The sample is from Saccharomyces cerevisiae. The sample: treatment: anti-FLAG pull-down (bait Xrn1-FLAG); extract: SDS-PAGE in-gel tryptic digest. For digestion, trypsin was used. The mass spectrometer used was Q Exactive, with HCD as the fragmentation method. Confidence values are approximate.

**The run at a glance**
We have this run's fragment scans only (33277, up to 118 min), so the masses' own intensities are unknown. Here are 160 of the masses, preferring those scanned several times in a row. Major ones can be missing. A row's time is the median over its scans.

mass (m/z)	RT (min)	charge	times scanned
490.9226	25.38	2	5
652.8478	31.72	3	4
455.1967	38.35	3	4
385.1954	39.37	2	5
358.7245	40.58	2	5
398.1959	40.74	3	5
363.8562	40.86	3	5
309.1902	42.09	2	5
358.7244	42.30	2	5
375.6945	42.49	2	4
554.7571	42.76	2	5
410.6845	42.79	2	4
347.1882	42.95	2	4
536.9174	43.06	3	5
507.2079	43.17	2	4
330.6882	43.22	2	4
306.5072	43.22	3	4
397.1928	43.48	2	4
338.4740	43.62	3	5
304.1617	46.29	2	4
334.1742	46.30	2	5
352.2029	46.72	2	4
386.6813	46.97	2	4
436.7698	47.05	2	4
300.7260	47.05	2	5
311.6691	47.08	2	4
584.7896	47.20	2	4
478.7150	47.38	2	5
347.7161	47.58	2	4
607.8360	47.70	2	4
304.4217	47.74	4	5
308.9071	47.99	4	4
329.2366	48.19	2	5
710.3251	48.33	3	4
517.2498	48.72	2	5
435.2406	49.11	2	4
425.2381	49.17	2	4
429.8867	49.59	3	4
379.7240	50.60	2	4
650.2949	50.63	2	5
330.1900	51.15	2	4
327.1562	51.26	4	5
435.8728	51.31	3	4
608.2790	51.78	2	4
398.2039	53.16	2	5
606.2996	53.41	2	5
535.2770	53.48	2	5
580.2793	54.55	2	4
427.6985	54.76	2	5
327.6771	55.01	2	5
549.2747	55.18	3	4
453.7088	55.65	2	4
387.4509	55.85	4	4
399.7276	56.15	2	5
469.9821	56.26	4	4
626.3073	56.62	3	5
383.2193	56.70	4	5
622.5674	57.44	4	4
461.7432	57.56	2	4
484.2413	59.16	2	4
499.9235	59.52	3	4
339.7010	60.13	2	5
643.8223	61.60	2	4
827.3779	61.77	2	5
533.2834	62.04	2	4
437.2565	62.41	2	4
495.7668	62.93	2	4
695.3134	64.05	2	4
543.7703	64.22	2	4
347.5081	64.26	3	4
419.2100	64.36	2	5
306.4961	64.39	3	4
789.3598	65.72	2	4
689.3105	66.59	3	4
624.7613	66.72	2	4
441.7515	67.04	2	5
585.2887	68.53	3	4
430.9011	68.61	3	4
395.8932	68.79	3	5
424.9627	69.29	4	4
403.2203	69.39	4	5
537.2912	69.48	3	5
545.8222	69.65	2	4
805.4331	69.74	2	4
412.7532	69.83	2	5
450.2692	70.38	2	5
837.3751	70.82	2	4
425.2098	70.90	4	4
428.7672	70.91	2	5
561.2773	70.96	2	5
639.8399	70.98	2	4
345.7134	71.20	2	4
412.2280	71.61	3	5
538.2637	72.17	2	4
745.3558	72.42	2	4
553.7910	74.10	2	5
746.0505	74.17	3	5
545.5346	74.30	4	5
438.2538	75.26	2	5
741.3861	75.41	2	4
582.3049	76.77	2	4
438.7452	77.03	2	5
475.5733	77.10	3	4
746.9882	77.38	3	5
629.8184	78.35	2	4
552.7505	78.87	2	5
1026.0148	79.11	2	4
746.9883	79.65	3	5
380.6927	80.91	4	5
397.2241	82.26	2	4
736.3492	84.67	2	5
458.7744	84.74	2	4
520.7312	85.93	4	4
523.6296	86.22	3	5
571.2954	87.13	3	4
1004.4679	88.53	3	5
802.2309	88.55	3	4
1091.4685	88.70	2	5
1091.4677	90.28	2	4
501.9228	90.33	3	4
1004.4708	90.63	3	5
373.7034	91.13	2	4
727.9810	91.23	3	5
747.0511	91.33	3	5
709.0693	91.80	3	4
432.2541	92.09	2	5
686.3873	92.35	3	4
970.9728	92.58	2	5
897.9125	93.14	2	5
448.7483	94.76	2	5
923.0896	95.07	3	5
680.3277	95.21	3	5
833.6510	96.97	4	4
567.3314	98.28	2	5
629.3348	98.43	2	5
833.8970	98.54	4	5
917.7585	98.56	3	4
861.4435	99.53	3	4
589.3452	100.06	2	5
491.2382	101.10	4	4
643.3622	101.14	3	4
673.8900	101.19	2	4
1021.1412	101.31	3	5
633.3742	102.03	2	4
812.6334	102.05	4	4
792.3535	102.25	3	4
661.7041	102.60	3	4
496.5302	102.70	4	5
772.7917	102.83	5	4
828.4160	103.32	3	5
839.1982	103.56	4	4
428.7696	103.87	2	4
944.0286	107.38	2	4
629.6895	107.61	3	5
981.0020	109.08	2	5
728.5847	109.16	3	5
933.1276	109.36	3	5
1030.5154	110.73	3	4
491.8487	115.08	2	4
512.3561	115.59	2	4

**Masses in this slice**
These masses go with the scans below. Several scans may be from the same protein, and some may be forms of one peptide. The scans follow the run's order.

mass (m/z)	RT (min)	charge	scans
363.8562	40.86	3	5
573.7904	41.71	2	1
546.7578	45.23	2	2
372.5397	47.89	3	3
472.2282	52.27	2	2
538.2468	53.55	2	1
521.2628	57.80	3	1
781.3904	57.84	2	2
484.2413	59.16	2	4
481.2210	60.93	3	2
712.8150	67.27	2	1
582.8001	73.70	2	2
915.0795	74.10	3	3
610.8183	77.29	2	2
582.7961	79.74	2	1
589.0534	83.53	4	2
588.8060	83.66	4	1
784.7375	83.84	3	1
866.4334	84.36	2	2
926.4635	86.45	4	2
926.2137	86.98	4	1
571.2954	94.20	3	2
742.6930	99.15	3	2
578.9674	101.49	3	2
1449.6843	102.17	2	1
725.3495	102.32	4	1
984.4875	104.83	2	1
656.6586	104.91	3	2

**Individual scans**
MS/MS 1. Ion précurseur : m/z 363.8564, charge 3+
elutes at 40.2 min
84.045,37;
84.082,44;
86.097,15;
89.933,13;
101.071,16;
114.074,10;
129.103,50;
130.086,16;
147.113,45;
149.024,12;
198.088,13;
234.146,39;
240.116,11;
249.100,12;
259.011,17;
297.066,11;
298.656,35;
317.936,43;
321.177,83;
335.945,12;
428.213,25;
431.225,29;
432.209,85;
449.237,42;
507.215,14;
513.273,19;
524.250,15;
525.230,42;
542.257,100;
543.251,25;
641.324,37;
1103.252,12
Peptide matches:
1) KPDSNVQSSK | confident, 99%
Peaks accounted for: y1 (147.113), y2 (234.146), y3 (321.177), y4 (449.237), b4 (428.213), b5 (542.257), b6 (641.324), y1-H2O (129.103), y1-NH3 (130.086), y4-H2O (431.225), y4-NH3 (432.209), b5-H2O (524.250), b5-NH3 (525.230), imm. Q-NH3 (84.045), imm. K-NH3 (84.082), imm. Q (101.071)

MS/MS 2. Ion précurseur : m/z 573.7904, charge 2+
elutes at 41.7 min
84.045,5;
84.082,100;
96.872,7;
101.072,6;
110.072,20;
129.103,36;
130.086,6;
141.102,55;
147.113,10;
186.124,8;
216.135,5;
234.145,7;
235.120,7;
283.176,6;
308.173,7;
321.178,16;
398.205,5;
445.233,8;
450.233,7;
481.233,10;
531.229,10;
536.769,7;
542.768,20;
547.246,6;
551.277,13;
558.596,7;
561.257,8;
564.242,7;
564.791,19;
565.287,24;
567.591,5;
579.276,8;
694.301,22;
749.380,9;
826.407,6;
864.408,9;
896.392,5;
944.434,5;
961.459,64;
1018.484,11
Compared with scan 1, this peptide measures about 57.02 Da heavier. Recurring here: that scan's y1, y2 and y3.
Peptide matches:
1) K(cam)PDSNVQSSK | possible, 60%
2) (cam)-KPDSNVQSSK | unlikely, 30%
Peaks accounted for under the best match: y1 (147.113), y2 (234.145), y3 (321.178), y7 (749.380), y8 (864.408), y9 (961.459), y9++ (481.233), b2 (283.176), b3 (398.205), b7 (826.407), y1-H2O (129.103), y1-NH3 (130.086), y2-H2O (216.135), y9-NH3 (944.434), precursor-H2O++ (564.791), imm. Q-NH3 (84.045), imm. K-NH3 (84.082), imm. Q (101.072)

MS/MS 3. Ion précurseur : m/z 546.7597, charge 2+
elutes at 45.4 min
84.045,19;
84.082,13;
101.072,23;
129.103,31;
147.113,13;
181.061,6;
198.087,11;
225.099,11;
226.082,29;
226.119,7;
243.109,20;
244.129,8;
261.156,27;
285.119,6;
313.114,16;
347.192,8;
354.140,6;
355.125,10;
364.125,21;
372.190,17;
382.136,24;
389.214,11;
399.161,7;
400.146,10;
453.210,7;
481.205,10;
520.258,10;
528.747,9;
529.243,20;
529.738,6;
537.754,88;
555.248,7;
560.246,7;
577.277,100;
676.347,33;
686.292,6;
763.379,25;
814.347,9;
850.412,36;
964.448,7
Peptide matches:
1) QNSSVGMQNK | confident, 99%
Peaks accounted for: y1 (147.113), y2 (261.156), y3 (389.214), y4 (520.258), y5 (577.277), y6 (676.347), y7 (763.379), y8 (850.412), y9 (964.448), b2 (243.109), y1-H2O (129.103), y2-NH3 (244.129), y3-NH3 (372.190), y5-NH3 (560.246), b2-H2O (225.099), b2-NH3 (226.082), b3-NH3 (313.114), b4-H2O (399.161), b4-NH3 (400.146), b6-H2O (555.248), b7-H2O (686.292), b8-H2O (814.347), a1 (101.072), precursor-H2O++ (537.754), imm. Q-NH3 (84.045), imm. K-NH3 (84.082)

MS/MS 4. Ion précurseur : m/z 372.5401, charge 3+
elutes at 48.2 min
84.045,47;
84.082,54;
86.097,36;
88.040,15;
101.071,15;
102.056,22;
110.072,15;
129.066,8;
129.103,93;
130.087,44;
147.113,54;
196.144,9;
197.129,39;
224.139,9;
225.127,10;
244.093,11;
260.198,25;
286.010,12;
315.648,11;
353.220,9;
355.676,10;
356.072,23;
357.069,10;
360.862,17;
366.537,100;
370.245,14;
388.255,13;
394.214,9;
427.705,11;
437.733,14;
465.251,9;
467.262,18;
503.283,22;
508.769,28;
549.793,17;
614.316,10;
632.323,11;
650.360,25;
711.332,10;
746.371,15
Peptide matches:
1) QIKNEDQLK | confident, 99%
Peaks accounted for: y1 (147.113), y2 (260.198), y3 (388.255), y4 (503.283), y5 (632.323), y6 (746.371), y7++ (437.733), b3 (370.245), y1-H2O (129.103), y1-NH3 (130.087), y5-H2O (614.316), b2-H2O (224.139), b2-NH3 (225.127), b3-NH3 (353.220), b4-NH3 (467.262), b6-NH3 (711.332), b6-H2O++ (355.676), a1 (101.071), precursor-H2O+++ (366.537), int NE (244.093), imm. E-H2O (84.045), imm. K-NH3 (84.082), imm. L/I (86.097), imm. D (88.040), imm. E (102.056)

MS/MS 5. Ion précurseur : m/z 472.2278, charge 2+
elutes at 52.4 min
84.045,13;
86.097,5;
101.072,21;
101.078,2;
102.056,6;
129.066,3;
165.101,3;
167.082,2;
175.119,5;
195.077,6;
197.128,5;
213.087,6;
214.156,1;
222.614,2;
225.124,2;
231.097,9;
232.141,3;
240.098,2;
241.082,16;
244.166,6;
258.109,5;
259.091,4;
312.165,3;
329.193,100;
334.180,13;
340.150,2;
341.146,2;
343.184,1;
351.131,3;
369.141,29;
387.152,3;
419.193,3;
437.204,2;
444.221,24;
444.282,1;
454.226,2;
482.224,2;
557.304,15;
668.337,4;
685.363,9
Peptide matches:
1) EEQIDPGR | confident, 99%
Peaks accounted for: y1 (175.119), y2 (232.141), y3 (329.193), y4 (444.221), y4++ (222.614), y5 (557.304), y6 (685.363), y6++ (343.184), b2 (259.091), b3 (387.152), y3-NH3 (312.165), y6-NH3 (668.337), y6-H2O++ (334.180), b2-H2O (241.082), b3-H2O (369.141), b4-H2O (482.224), a1 (102.056), a2 (231.097), int DP (213.087), int EQ-H2O (240.098), int EQ (258.109), imm. E-H2O (84.045), imm. L/I (86.097), imm. Q (101.072)

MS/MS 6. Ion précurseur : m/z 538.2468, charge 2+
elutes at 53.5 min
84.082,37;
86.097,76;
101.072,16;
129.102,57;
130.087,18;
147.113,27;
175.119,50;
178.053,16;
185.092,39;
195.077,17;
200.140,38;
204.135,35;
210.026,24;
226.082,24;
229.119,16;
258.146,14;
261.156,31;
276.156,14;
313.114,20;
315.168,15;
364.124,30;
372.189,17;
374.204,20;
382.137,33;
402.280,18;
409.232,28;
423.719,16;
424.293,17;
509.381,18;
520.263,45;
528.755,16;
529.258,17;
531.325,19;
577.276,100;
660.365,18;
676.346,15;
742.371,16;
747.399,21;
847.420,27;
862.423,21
Relative to scan 3, this peptide measures about 17.03 Da lighter. Recurring here: scan 3's y1, y2, y5 and y6. Shifted by that mass: that scan's b2 to 226.082.
Peptide matches:
1) (pyro)-QNSSVGMQNK | confident, 99%
Peaks accounted for: y1 (147.113), y2 (261.156), y5 (577.276), y6 (676.346), b2 (226.082), b3 (313.114), y1-H2O (129.102), y1-NH3 (130.087), y3-NH3 (372.189), b4-H2O (382.137), imm. K-NH3 (84.082), imm. Q (101.072)

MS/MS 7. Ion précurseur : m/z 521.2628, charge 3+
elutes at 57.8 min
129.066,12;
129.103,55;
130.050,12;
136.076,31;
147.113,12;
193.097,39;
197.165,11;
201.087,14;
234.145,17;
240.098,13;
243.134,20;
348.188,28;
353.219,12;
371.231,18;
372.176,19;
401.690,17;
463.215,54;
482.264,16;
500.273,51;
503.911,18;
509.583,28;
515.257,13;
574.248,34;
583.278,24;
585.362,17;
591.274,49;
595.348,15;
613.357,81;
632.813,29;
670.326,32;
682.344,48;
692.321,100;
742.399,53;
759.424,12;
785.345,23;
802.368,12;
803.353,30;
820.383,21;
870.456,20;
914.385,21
Peptide matches:
1) KLEELEQTQDNSK | confident, 99%
Peaks accounted for: y1 (147.113), y2 (234.145), y3 (348.188), y4 (463.215), y5 (591.274), y6 (692.321), y7 (820.383), b3 (371.231), b4 (500.273), b5 (613.357), b6 (742.399), b7 (870.456), y1-H2O (129.103), y5-NH3 (574.248), y7-H2O (802.368), y7-NH3 (803.353), y7-H2O++ (401.690), b3-H2O (353.219), b4-H2O (482.264), b5-H2O (595.348), a5 (585.362), precursor-H2O+++ (515.257), int LE (243.134), int LEE (372.176)

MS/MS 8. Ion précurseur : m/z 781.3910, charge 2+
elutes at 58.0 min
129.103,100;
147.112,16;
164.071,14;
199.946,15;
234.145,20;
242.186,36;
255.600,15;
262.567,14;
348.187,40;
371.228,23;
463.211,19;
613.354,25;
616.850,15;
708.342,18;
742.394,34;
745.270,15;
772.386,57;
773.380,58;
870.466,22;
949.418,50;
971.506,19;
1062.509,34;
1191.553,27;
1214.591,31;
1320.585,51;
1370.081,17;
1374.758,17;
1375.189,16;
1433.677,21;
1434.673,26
Same neutral mass as scan 7, in a different charge state and at about the same time. Recurring here: that scan's b3, b5, b6, b7, y1, y2, y3 and y4.
Peptide matches:
1) KLEELEQTQDNSK | confident, 99%
Peaks accounted for: y1 (147.112), y2 (234.145), y3 (348.187), y4 (463.211), y8 (949.418), y9 (1062.509), y10 (1191.553), y11 (1320.585), y12 (1433.677), b2 (242.186), b3 (371.228), b5 (613.354), b6 (742.394), b7 (870.466), b8 (971.506), b10 (1214.591), b12++ (708.342), y1-H2O (129.103), precursor-H2O++ (772.386), y12 isotope (1434.673)

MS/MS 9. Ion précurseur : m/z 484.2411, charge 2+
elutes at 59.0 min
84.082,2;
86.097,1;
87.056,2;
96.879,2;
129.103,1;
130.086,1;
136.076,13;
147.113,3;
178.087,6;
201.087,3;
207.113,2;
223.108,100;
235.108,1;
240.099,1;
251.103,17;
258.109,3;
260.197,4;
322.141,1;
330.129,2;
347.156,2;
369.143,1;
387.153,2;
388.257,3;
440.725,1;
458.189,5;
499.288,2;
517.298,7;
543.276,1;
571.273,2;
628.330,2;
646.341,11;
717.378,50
Peptide matches:
1) SYAEEQLK | confident, 99%
Peaks accounted for: y1 (147.113), y2 (260.197), y3 (388.257), y4 (517.298), y5 (646.341), y6 (717.378), y7++ (440.725), b2 (251.103), b3 (322.141), y1-H2O (129.103), y1-NH3 (130.086), y4-H2O (499.288), y5-H2O (628.330), a2 (223.108), int AE (201.087), int YA-CO (207.113), int YA (235.108), int EQ-H2O (240.099), int EQ (258.109), int AEE (330.129), int EEQ-H2O (369.143), int EEQ (387.153), int AEEQ (458.189), imm. K-NH3 (84.082), imm. L/I (86.097), imm. Y (136.076)

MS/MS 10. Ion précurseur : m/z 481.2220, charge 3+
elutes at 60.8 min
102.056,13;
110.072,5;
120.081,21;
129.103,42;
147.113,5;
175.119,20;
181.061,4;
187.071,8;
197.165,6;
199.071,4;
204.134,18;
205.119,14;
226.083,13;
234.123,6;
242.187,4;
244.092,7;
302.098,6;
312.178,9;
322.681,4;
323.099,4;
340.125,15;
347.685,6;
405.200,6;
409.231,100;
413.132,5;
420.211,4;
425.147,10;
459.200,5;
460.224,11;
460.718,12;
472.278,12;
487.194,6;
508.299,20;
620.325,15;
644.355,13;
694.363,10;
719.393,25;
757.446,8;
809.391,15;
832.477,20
Peptide matches:
1) ENNFQDGEVPHR | confident, 99%
Peaks accounted for: y1 (175.119), y2 (312.178), y3 (409.231), y3++ (205.119), y4 (508.299), y6 (694.363), y6++ (347.685), y7 (809.391), y7++ (405.200), b2 (244.092), y8-H2O++ (460.224), y8-NH3++ (460.718), b2-H2O (226.083), b3-H2O (340.125), b4-H2O (487.194), a1 (102.056), int GE (187.071), int DGE (302.098), imm. H (110.072), imm. F (120.081)

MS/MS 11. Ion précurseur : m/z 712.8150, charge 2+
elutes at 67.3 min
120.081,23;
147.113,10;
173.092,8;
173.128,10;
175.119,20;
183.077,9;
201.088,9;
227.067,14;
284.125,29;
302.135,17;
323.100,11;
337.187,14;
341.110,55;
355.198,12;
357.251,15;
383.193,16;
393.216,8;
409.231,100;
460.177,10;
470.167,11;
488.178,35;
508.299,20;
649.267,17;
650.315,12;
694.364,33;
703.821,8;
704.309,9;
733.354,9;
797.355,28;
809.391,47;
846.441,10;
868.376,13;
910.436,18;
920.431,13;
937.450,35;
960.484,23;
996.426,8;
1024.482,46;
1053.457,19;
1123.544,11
Against scan 10, this peptide measures about 17.03 Da lighter. The peaks in common include scan 10's y1, y3, y4, y6 and y7. Shifted by that mass: that scan's b2 to 227.067.
Peptide matches:
1) EN(-nh3)NFQDGEVPHR | possible, 60%
2) ENN(-nh3)FQDGEVPHR | unlikely, 15%
Peaks accounted for under the best match: y1 (175.119), y3 (409.231), y4 (508.299), y6 (694.364), y7 (809.391), y8 (937.450), b2 (227.067), b3 (341.110), b4 (488.178), y8-NH3 (920.431), b3-H2O (323.100), b4-H2O (470.167), int GEVP (383.193), imm. F (120.081)

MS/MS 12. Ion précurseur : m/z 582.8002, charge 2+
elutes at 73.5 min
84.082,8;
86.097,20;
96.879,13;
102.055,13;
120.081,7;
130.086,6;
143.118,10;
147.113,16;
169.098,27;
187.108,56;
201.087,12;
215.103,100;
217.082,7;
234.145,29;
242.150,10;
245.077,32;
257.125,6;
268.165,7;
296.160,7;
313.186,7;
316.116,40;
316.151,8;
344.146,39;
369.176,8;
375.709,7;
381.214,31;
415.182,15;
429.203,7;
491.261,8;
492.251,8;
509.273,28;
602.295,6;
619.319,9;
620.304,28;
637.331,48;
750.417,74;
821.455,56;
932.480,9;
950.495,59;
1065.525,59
Peptide matches:
1) VDEALQQFSK | confident, 99%
Peaks accounted for: y1 (147.113), y2 (234.145), y3 (381.214), y4 (509.273), y5 (637.331), y6 (750.417), y6++ (375.709), y7 (821.455), y8 (950.495), y9 (1065.525), b2 (215.103), b3 (344.146), b4 (415.182), y1-NH3 (130.086), y4-H2O (491.261), y4-NH3 (492.251), y5-H2O (619.319), y5-NH3 (620.304), y8-H2O (932.480), a2 (187.108), a3 (316.151), int EA (201.087), int DE-CO (217.082), int LQ (242.150), int DE (245.077), int QQ (257.125), int ALQ (313.186), int DEA (316.116), imm. K-NH3 (84.082), imm. L/I (86.097), imm. E (102.055), imm. F (120.081)

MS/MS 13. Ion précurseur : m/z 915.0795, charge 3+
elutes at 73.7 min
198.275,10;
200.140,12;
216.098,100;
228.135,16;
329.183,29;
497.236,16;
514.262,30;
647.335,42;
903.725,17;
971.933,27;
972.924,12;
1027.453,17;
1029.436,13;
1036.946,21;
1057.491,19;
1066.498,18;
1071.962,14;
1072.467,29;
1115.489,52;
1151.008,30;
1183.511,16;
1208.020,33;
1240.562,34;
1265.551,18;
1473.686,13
Peptide matches:
1) TNLNASAESNSVEWGPGKSS(ph)PSTQSK | likely, 65%
2) TNLNASAESNSVEWGPGKS(ph)SPSTQSK | unlikely, 20%
Peaks accounted for under the best match: y6 (647.335), y12 (1240.562), y18++ (971.933), y20++ (1071.962), y21++ (1115.489), y22++ (1151.008), y23++ (1208.020), b2 (216.098), b3 (329.183), b5 (514.262), y19-H2O++ (1027.453), y21-H3PO4++ (1066.498), b5-NH3 (497.236), b11-NH3 (1072.467), int NL-CO (200.140), int NL (228.135)

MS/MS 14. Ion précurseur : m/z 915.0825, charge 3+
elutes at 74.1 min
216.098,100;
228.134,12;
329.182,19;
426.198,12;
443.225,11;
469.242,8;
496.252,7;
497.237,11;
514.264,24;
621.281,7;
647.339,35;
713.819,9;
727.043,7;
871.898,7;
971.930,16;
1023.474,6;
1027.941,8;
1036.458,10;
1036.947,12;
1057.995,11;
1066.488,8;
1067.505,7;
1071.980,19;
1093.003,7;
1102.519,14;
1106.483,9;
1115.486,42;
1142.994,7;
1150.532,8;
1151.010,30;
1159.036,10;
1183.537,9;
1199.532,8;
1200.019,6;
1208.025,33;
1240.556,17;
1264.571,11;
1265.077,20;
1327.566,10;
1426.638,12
Peptide matches:
1) TNLNASAESNSVEWGPGKSS(ph)PSTQSK | likely, 65%
2) TNLNASAESNSVEWGPGKS(ph)SPSTQSK | unlikely, 20%
Peaks accounted for under the best match: y6 (647.339), y11 (1183.537), y12 (1240.556), y13 (1426.638), y13++ (713.819), y18++ (971.930), y19++ (1036.458), y20++ (1071.980), y21++ (1115.486), y22++ (1151.010), y23++ (1208.025), y24++ (1264.571), b2 (216.098), b3 (329.182), b4 (443.225), b5 (514.264), y19-NH3++ (1027.941), y21-H3PO4++ (1066.488), y21-H2O++ (1106.483), y23-H3PO4++ (1159.036), y23-NH3++ (1199.532), b4-NH3 (426.198), b5-H2O (496.252), b5-NH3 (497.237), int NL (228.134), y24++ isotope (1265.077)

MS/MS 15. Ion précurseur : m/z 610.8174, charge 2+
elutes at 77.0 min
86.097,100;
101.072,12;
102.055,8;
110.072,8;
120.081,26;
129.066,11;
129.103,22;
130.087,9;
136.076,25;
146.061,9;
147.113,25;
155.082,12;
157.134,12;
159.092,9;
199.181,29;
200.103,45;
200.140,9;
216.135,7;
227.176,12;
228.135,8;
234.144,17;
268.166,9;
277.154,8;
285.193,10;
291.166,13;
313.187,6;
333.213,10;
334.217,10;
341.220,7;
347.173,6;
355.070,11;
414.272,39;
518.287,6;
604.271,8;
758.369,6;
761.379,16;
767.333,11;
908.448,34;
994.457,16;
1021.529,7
Peptide matches:
1) GAAIFNE(cam)NLSK | possible, 55%
Peaks accounted for: y1 (147.113), y2 (234.144), y6 (761.379), y7 (908.448), y8 (1021.529), b2 (129.066), b3 (200.103), b4 (313.187), y1-H2O (129.103), y1-NH3 (130.087), y2-H2O (216.135), a2 (101.072), a4 (285.193), int NL-CO (200.140), int NL (228.135), imm. L/I (86.097), imm. F (120.081)

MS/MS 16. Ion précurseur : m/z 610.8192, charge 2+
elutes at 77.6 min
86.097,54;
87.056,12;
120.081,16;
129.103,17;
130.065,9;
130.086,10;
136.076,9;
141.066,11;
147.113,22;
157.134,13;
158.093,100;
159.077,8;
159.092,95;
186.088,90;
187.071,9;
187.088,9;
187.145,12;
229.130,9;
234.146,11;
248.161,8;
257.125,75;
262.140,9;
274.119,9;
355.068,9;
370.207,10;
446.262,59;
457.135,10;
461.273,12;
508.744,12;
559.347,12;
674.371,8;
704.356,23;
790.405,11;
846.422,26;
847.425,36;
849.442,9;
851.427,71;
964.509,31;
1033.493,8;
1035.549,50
Peptide matches:
1) (cam)-GAAIFNENLSK | likely, 65%
Peaks accounted for: y1 (147.113), y2 (234.146), y4 (461.273), y6 (704.356), y7 (851.427), y8 (964.509), y9 (1035.549), b2 (186.088), b3 (257.125), b4 (370.207), y1-H2O (129.103), y1-NH3 (130.086), a1 (87.056), a2 (158.093), a3 (229.130), imm. L/I (86.097), imm. F (120.081)

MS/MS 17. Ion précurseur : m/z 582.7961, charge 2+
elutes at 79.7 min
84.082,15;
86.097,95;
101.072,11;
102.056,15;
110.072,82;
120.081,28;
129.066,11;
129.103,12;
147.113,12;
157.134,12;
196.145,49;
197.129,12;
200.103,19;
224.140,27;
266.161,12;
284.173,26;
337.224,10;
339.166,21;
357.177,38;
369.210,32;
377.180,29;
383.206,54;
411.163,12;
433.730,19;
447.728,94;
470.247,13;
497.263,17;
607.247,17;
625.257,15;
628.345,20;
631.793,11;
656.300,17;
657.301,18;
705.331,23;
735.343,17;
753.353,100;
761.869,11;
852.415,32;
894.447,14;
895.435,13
Peptide matches:
1) GAAIFN(deam)ENLSK | unlikely, 35%
2) GAAIFNEN(deam)LSK | unlikely, 30%
Peaks accounted for under the best match: y1 (147.113), y7 (852.415), b2 (129.066), b3 (200.103), y1-H2O (129.103), a2 (101.072), int ENL-H2O (339.166), int ENL (357.177), imm. K-NH3 (84.082), imm. L/I (86.097), imm. E (102.056), imm. F (120.081)

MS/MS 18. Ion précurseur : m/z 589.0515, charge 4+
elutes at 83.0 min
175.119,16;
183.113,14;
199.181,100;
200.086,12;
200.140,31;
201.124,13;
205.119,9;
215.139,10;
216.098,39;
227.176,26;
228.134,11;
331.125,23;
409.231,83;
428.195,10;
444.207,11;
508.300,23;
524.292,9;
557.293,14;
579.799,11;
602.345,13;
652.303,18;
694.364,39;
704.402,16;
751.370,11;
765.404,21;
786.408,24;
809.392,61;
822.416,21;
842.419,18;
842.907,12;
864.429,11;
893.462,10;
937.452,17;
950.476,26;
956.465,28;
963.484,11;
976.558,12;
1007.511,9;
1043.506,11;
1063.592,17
Compared with scan 10, the neutral mass is about 911.53 Da heavier. Recurring here: scan 10's y1, y3, y3++, y4, y6 and y7.
Peptide matches:
1) LISQDILKEN(deam)NFQDGEVPHR | possible, 50%
2) LISQDILKENN(deam)FQDGEVPHR | possible, 40%
Peaks accounted for under the best match: y1 (175.119), y3 (409.231), y3++ (205.119), y4 (508.300), y6 (694.364), y7 (809.392), y8 (937.452), y16++ (956.465), b2 (227.176), b5 (557.293), a2 (199.181), int IS-H2O (183.113), int IS (201.124), int SQ (216.098), int SQD (331.125), int ISQD (444.207)

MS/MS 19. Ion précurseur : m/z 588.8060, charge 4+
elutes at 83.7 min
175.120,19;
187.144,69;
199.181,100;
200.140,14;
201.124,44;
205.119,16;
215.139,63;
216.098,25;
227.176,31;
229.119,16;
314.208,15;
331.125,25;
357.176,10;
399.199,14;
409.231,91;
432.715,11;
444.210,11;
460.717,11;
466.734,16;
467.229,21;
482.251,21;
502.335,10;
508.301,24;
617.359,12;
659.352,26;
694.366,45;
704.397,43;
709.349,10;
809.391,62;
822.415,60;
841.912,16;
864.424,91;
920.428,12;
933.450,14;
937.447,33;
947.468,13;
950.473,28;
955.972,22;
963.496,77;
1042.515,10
Relative to scan 10, the neutral mass is about 910.55 Da heavier. Recurring here: that scan's y1, y3, y3++, y4, y6 and y7.
Peptide matches:
1) LISQDILKENNFQDGEVPHR | confident, 99%
Peaks accounted for: y1 (175.120), y3 (409.231), y3++ (205.119), y4 (508.301), y6 (694.366), y7 (809.391), y8 (937.447), y14++ (841.912), y16++ (955.972), y18+++ (709.349), b2 (227.176), b3 (314.208), y8-NH3 (920.428), y8-NH3++ (460.717), y16-NH3++ (947.468), b17-H2O++ (963.496), a2 (199.181), int IS (201.124), int SQ (216.098), int DI (229.119), int SQD (331.125), int QDI (357.176), int ISQD (444.210)

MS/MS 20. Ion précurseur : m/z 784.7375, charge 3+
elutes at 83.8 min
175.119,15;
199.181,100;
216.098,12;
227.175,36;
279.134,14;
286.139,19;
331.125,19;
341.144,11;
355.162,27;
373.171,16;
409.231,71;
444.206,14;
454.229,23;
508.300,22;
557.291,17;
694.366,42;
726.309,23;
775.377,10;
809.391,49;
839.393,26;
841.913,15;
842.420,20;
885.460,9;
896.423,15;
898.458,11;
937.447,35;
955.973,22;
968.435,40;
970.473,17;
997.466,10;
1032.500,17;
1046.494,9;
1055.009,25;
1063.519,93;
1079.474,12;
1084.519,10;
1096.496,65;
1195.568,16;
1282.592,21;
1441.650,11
Same neutral mass as scan 19, at another charge and at about the same time. Recurring here: that scan's y1, y3, y4, y6, y7, y8, y14++ and y16++.
Peptide matches:
1) LISQDILKENNFQDGEVPHR | confident, 99%
Peaks accounted for: y1 (175.119), y3 (409.231), y4 (508.300), y6 (694.366), y7 (809.391), y8 (937.447), y9 (1084.519), y12 (1441.650), y14++ (841.913), y15++ (898.458), y16++ (955.973), y18++ (1063.519), b2 (227.175), b5 (557.291), y18-NH3++ (1055.009), a2 (199.181), int SQ (216.098), int GEV (286.139), int SQD (331.125), int ISQD (444.206), y14++ isotope (842.420)

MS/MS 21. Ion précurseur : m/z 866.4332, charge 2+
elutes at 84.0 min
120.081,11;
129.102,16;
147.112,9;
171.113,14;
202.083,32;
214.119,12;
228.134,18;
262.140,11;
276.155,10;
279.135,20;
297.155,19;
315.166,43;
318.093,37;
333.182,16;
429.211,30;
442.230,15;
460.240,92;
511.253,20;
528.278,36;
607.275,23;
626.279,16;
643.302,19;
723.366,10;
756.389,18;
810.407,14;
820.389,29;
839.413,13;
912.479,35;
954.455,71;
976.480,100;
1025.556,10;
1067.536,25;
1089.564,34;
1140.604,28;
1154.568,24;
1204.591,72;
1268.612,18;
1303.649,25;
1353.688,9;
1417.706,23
Peptide matches:
1) NSLNVDIGVNVM(ox)PSEK | confident, 99%
Peaks accounted for: y1 (147.112), y2 (276.155), y4 (460.240), y5 (607.275), y7 (820.389), y9 (976.480), y10 (1089.564), y11 (1204.591), y12 (1303.649), y13 (1417.706), b2 (202.083), b3 (315.166), b4 (429.211), b5 (528.278), b6 (643.302), b7 (756.389), b9 (912.479), y1-H2O (129.102), y4-H2O (442.230), b3-H2O (297.155), b5-NH3 (511.253), b6-NH3 (626.279), int IG (171.113), int NV (214.119), int LN (228.134)

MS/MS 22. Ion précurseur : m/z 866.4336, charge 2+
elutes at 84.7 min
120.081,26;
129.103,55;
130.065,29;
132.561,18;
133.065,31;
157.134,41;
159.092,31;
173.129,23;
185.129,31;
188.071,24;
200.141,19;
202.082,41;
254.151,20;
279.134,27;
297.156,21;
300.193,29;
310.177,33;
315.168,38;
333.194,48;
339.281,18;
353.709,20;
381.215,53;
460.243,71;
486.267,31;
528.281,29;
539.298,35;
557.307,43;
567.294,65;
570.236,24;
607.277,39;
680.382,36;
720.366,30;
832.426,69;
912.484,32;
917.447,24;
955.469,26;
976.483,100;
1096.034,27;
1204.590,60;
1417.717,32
Same precursor as scan 21. Shared peaks include scan 21's b3, b5, b9, y4, y5, y9, y11 and y13.
Peptide matches:
1) NSLNVDIGVNVM(ox)PSEK | probable, 90%
Peaks accounted for: y4 (460.243), y5 (607.277), y9 (976.483), y11 (1204.590), y13 (1417.717), b2 (202.082), b3 (315.168), b5 (528.281), b9 (912.484), y1-H2O (129.103), b3-H2O (297.156)

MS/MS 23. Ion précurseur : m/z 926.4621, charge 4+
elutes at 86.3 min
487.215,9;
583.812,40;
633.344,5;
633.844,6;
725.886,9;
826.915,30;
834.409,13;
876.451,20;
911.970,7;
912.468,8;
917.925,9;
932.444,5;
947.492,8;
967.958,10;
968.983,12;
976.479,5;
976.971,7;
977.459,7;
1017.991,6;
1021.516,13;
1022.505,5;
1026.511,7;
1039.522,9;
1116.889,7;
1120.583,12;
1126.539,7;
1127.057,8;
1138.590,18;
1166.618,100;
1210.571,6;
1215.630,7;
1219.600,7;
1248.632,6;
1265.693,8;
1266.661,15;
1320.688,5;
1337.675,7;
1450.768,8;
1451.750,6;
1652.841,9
Peptide matches:
1) ELLNM(ox)LHTAVQANSNNNAVSN(deam)GQVPSSQELQHLK | probable, 85%
Peaks accounted for: y10 (1166.618), y10++ (583.812), y11 (1265.693), y11++ (633.344), y13 (1450.768), y13++ (725.886), y15 (1652.841), y16++ (876.451), y17++ (911.970), y18++ (968.983), y21++ (1126.539), y26+++ (912.468), b9 (1039.522), b10 (1138.590), b11 (1266.661), b12 (1337.675), b13 (1451.750), b15++ (826.915), b18++ (976.479), b9-H2O (1021.516), b9-NH3 (1022.505), b10-H2O (1120.583), b11-H2O (1248.632), b17-NH3++ (932.444), b18-NH3++ (967.958), b23-H2O++ (1210.571), y11++ isotope (633.844)

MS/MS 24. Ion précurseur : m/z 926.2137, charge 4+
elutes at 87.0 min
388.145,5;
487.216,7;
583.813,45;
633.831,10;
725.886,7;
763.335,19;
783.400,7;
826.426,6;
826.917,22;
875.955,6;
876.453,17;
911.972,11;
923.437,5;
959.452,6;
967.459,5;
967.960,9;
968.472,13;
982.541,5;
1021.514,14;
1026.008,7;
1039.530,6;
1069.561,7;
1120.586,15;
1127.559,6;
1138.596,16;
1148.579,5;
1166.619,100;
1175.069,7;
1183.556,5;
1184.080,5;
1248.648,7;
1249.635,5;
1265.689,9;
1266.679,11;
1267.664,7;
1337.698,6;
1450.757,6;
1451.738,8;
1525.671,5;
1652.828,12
Relative to scan 23, this peptide measures about 0.99 Da lighter. Shared peaks include scan 23's b12, b13, b15++, y10, y10++, y11, y13 and y13++. Moved by the same mass, divided by the ion's charge: that scan's y16++ to 875.955.
Peptide matches:
1) ELLNM(ox)LHTAVQANSNNNAVSNGQVPSSQELQHLK | probable, 90%
Peaks accounted for: y8 (982.541), y9 (1069.561), y10 (1166.619), y10++ (583.813), y11 (1265.689), y13 (1450.757), y13++ (725.886), y15++ (826.426), y16++ (875.955), b8 (968.472), b9 (1039.530), b10 (1138.596), b11++ (633.831), b12 (1337.698), b13 (1451.738), b15 (1652.828), b15++ (826.917), b19++ (1026.008), b9-H2O (1021.514), b10-H2O (1120.586), b11-H2O (1248.648), b11-NH3 (1249.635), b18-H2O++ (967.459), b18-NH3++ (967.960)

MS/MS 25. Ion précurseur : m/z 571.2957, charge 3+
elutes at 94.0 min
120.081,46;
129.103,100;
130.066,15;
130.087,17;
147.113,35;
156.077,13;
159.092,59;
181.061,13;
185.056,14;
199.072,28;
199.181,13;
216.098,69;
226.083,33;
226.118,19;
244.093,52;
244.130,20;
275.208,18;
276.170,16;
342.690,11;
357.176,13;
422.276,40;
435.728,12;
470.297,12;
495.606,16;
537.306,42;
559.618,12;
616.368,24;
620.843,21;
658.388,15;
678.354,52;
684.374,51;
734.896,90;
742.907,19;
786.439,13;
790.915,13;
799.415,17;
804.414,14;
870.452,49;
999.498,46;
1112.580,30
Peptide matches:
1) NEIDKIEWFDFKK | confident, 99%
Peaks accounted for: y1 (147.113), y2 (275.208), y3 (422.276), y4 (537.306), y5 (684.374), y5++ (342.690), y6 (870.452), y6++ (435.728), y7 (999.498), y8 (1112.580), y9++ (620.843), y10++ (678.354), y11++ (734.896), y12++ (799.415), b2 (244.093), b3 (357.176), y1-H2O (129.103), y1-NH3 (130.087), b2-H2O (226.083), a2 (216.098), int DK (244.130), int FK (276.170), int IDKI (470.297), imm. F (120.081), imm. W (159.092)

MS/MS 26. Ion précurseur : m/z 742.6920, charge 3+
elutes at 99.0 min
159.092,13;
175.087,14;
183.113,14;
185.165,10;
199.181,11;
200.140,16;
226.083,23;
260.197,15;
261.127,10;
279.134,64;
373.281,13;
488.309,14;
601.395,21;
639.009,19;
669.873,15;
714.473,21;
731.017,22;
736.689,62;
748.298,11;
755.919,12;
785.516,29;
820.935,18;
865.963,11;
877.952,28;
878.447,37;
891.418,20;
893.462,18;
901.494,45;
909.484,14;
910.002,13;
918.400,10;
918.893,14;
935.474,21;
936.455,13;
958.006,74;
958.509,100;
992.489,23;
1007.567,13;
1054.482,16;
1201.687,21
Peptide matches:
1) QNNN(deam)DETAHSNSQALLDLLK | likely, 75%
2) QNN(deam)NDETAHSNSQALLDLLK | unlikely, 15%
Peaks accounted for under the best match: y2 (260.197), y3 (373.281), y4 (488.309), y5 (601.395), y6 (714.473), y7 (785.516), y11 (1201.687), y12++ (669.873), y14++ (755.919), y16++ (877.952), y17++ (935.474), y18++ (992.489), b2-NH3 (226.083), b14-NH3++ (748.298), b17-H2O++ (918.400), b17-NH3++ (918.893), precursor-H2O+++ (736.689), y16++ isotope (878.447)

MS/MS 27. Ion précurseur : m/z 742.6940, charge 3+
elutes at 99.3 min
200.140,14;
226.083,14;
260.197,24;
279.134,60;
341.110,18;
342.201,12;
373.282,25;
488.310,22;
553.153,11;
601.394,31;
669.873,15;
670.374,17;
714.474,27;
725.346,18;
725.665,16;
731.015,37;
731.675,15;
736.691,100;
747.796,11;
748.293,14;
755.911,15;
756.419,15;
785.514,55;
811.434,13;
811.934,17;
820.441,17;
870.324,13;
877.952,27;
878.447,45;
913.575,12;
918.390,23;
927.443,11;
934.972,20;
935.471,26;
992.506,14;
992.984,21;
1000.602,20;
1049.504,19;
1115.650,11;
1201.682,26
Peptide matches:
1) QNN(deam)NDETAHSNSQALLDLLK | possible, 50%
2) QN(deam)NNDETAHSNSQALLDLLK | unlikely, 25%
3) Q(deam)NNNDETAHSNSQALLDLLK | unlikely, 15%
4) QNNN(deam)DETAHSNSQALLDLLK | unlikely, 5%
Peaks accounted for under the best match: y2 (260.197), y3 (373.282), y4 (488.310), y5 (601.394), y6 (714.474), y7 (785.514), y8 (913.575), y9 (1000.602), y11 (1201.682), y12++ (669.873), y14++ (755.911), y15++ (820.441), y16++ (877.952), y17++ (934.972), y19++ (1049.504), y15-H2O++ (811.434), b2-NH3 (226.083), b3-NH3 (341.110), b8-H2O (870.324), b14-H2O++ (747.796), b14-NH3++ (748.293), b17-H2O++ (918.390), precursor-H2O+++ (736.691), int LLD (342.201), y12++ isotope (670.374), y14++ isotope (756.419), y15-H2O++ isotope (811.934), y16++ isotope (878.447), y17++ isotope (935.471)

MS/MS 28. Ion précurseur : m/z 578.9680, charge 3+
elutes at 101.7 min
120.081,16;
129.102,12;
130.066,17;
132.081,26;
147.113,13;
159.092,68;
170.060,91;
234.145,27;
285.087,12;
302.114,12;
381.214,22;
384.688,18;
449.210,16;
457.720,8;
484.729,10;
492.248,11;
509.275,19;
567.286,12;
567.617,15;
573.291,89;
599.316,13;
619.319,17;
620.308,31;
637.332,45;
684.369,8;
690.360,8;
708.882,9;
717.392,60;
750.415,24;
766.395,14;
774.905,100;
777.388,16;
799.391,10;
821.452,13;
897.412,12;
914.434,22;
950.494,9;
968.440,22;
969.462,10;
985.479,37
Compared with scan 12, this peptide measures about 570.30 Da heavier. The peaks in common include that scan's y1, y2, y3, y4, y5, y6, y7 and y8. Moved by the same mass: scan 12's b3 to 914.434 (b7 here), b4 to 985.479 (b8 here).
Peptide matches:
1) WDIRVDEALQQFSK | confident, 99%
Peaks accounted for: y1 (147.113), y2 (234.145), y3 (381.214), y4 (509.275), y5 (637.332), y6 (750.415), y7 (821.452), y8 (950.494), y12++ (717.392), y13++ (774.905), b2 (302.114), b7 (914.434), b7++ (457.720), b8 (985.479), y1-H2O (129.102), y4-NH3 (492.248), y5-H2O (619.319), y5-NH3 (620.308), y12-NH3++ (708.882), y13-NH3++ (766.395), b6-NH3++ (384.688), b7-NH3 (897.412), b7-NH3++ (449.210), b8-NH3 (968.440), b8-NH3++ (484.729), precursor-NH3+++ (573.291), imm. F (120.081), imm. W (159.092)

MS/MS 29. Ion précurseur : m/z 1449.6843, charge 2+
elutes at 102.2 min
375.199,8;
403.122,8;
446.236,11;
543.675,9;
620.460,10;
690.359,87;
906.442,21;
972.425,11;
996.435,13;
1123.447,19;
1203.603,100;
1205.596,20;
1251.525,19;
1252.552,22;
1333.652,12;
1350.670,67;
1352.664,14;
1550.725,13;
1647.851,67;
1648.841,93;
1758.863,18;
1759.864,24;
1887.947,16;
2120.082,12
Peptide matches:
1) DQQSSFSSQQQPSIFPSLSEPFANNK | probable, 90%
Peaks accounted for: y3 (375.199), y4 (446.236), y6 (690.359), y8 (906.442), y11 (1203.603), y12 (1350.670), y15 (1647.851), b11 (1251.525), y12-NH3 (1333.652), y16-NH3 (1758.863), y15 isotope (1648.841), y16-NH3 isotope (1759.864)

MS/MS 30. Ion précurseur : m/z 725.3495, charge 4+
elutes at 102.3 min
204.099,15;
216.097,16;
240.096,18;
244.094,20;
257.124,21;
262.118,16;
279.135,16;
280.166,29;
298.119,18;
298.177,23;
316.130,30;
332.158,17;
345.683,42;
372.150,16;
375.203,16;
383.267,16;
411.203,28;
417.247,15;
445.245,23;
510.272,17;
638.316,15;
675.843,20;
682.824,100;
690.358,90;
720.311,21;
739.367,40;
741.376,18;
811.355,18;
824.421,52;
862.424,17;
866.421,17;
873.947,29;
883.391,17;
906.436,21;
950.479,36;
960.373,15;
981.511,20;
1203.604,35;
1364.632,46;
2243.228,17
Same neutral mass as scan 29, in a different charge state and at about the same time. Recurring here: scan 29's y3, y6, y8 and y11.
Peptide matches:
1) DQQSSFSSQQQPSIFPSLSEPFANNK | probable, 90%
Peaks accounted for: y3 (375.203), y6 (690.358), y6++ (345.683), y8 (906.436), y11 (1203.604), y12++ (675.843), y15++ (824.421), b2 (244.094), b3 (372.150), a2 (216.097), int PSI-H2O (280.166), int PSI (298.177), int PSIF (445.245)

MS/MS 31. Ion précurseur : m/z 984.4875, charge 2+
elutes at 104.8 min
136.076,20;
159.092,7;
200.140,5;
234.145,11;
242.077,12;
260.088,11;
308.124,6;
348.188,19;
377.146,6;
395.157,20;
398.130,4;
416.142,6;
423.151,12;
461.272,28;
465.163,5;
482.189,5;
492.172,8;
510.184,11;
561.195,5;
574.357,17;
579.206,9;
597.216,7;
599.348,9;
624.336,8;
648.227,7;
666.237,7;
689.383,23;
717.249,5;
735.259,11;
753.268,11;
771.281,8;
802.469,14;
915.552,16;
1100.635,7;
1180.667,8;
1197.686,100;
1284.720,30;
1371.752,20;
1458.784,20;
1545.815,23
Peptide matches:
1) DSGYSSSSPGQLLDILNSK | confident, 99%
Peaks accounted for: y2 (234.145), y3 (348.188), y4 (461.272), y5 (574.357), y6 (689.383), y7 (802.469), y8 (915.552), y10 (1100.635), y11 (1197.686), y11++ (599.348), y12 (1284.720), y13 (1371.752), y14 (1458.784), y15 (1545.815), b3 (260.088), b4 (423.151), b5 (510.184), b6 (597.216), b8 (771.281), y11-NH3 (1180.667), b3-H2O (242.077), b5-H2O (492.172), b6-H2O (579.206), b7-H2O (666.237), b8-H2O (753.268), a4 (395.157), a5 (482.189), int SGY (308.124), int PGQLLD (624.336), imm. Y (136.076)

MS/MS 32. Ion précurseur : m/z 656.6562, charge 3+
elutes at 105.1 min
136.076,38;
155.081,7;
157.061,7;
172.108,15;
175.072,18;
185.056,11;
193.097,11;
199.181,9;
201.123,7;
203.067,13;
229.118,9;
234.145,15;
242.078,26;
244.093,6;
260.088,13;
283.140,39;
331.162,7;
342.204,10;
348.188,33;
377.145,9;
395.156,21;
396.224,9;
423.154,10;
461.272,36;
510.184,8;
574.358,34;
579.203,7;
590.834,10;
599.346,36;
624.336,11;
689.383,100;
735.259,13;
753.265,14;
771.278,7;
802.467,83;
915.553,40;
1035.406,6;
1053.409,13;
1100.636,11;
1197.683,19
Same neutral mass as scan 31, at another charge and at about the same time. Recurring here: that scan's y4, y5, y6, y7, y8, y10, y11 and y11++.
Peptide matches:
1) DSGYSSSSPGQLLDILNSK | confident, 99%
Peaks accounted for: y2 (234.145), y3 (348.188), y4 (461.272), y5 (574.358), y6 (689.383), y7 (802.467), y8 (915.553), y10 (1100.636), y11 (1197.683), y11++ (599.346), b2 (203.067), b3 (260.088), b4 (423.154), b5 (510.184), b8 (771.278), b11 (1053.409), y3-NH3 (331.162), y11-NH3++ (590.834), b2-H2O (185.056), b3-H2O (242.078), b6-H2O (579.203), b8-H2O (753.265), b11-H2O (1035.406), a2 (175.072), a4 (395.156), int PG (155.081), int LD-CO (201.123), int LD (229.118), int PGQ (283.140), int LLD (342.204), int PGQL (396.224), int PGQLLD (624.336), imm. Y (136.076)

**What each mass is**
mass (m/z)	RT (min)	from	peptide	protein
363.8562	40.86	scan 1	KPDSNVQSSK	DCP2
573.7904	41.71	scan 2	K(cam)PDSNVQSSK (site uncertain)	DCP2
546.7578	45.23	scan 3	QNSSVGMQNK	DCP2
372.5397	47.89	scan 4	QIKNEDQLK	DCP2
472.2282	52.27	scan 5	EEQIDPGR	DCP2
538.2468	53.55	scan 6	(pyro)-QNSSVGMQNK	DCP2
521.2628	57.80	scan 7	KLEELEQTQDNSK	DCP2
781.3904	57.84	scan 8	KLEELEQTQDNSK	DCP2
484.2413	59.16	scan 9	SYAEEQLK	DCP2
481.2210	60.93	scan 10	ENNFQDGEVPHR	DCP2
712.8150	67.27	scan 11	EN(-nh3)NFQDGEVPHR (uncertain)	DCP2, if the peptide is right
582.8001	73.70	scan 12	VDEALQQFSK	DCP2
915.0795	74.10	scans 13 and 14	TNLNASAESNSVEWGPGKSS(ph)PSTQSK (site uncertain)	DCP2
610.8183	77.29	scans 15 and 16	(cam)-GAAIFNENLSK (uncertain)	DCP2, if the peptide is right
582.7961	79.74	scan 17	GAAIFN(deam)ENLSK (only a guess)	DCP2, if the peptide is right
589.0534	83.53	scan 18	LISQDILKEN(deam)NFQDGEVPHR (site uncertain)	DCP2
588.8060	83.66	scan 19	LISQDILKENNFQDGEVPHR	DCP2
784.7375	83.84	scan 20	LISQDILKENNFQDGEVPHR	DCP2
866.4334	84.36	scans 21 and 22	NSLNVDIGVNVM(ox)PSEK	DCP2
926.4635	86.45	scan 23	ELLNM(ox)LHTAVQANSNNNAVSN(deam)GQVPSSQELQHLK	DCP2
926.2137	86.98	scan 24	ELLNM(ox)LHTAVQANSNNNAVSNGQVPSSQELQHLK	DCP2
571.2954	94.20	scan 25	NEIDKIEWFDFKK	DCP2
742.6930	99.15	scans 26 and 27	QNNN(deam)DETAHSNSQALLDLLK (site uncertain)	DCP2
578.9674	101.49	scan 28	WDIRVDEALQQFSK	DCP2
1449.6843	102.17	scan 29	DQQSSFSSQQQPSIFPSLSEPFANNK	DCP2
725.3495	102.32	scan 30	DQQSSFSSQQQPSIFPSLSEPFANNK	DCP2
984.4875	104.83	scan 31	DSGYSSSSPGQLLDILNSK	DCP2
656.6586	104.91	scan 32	DSGYSSSSPGQLLDILNSK	DCP2

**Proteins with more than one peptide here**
- Scans 1, 2, 3, 4, 5, 6, 7, 8, 9, 10, 12, 13, 14, 18, 19, 20, 21, 22, 23, 24, 25, 26, 27, 28, 29, 30, 31 and 32: 17 peptides of m7GpppN-mRNA hydrolase (DCP2, P53550). These scans cover residues 85-98, 197-209, 240-256, 264-305, 316-341, 432-460, 478-497, 547-562, 579-614 and 641-673 of its 970 residues. Scans 11, 15, 16 and 17 may belong here too.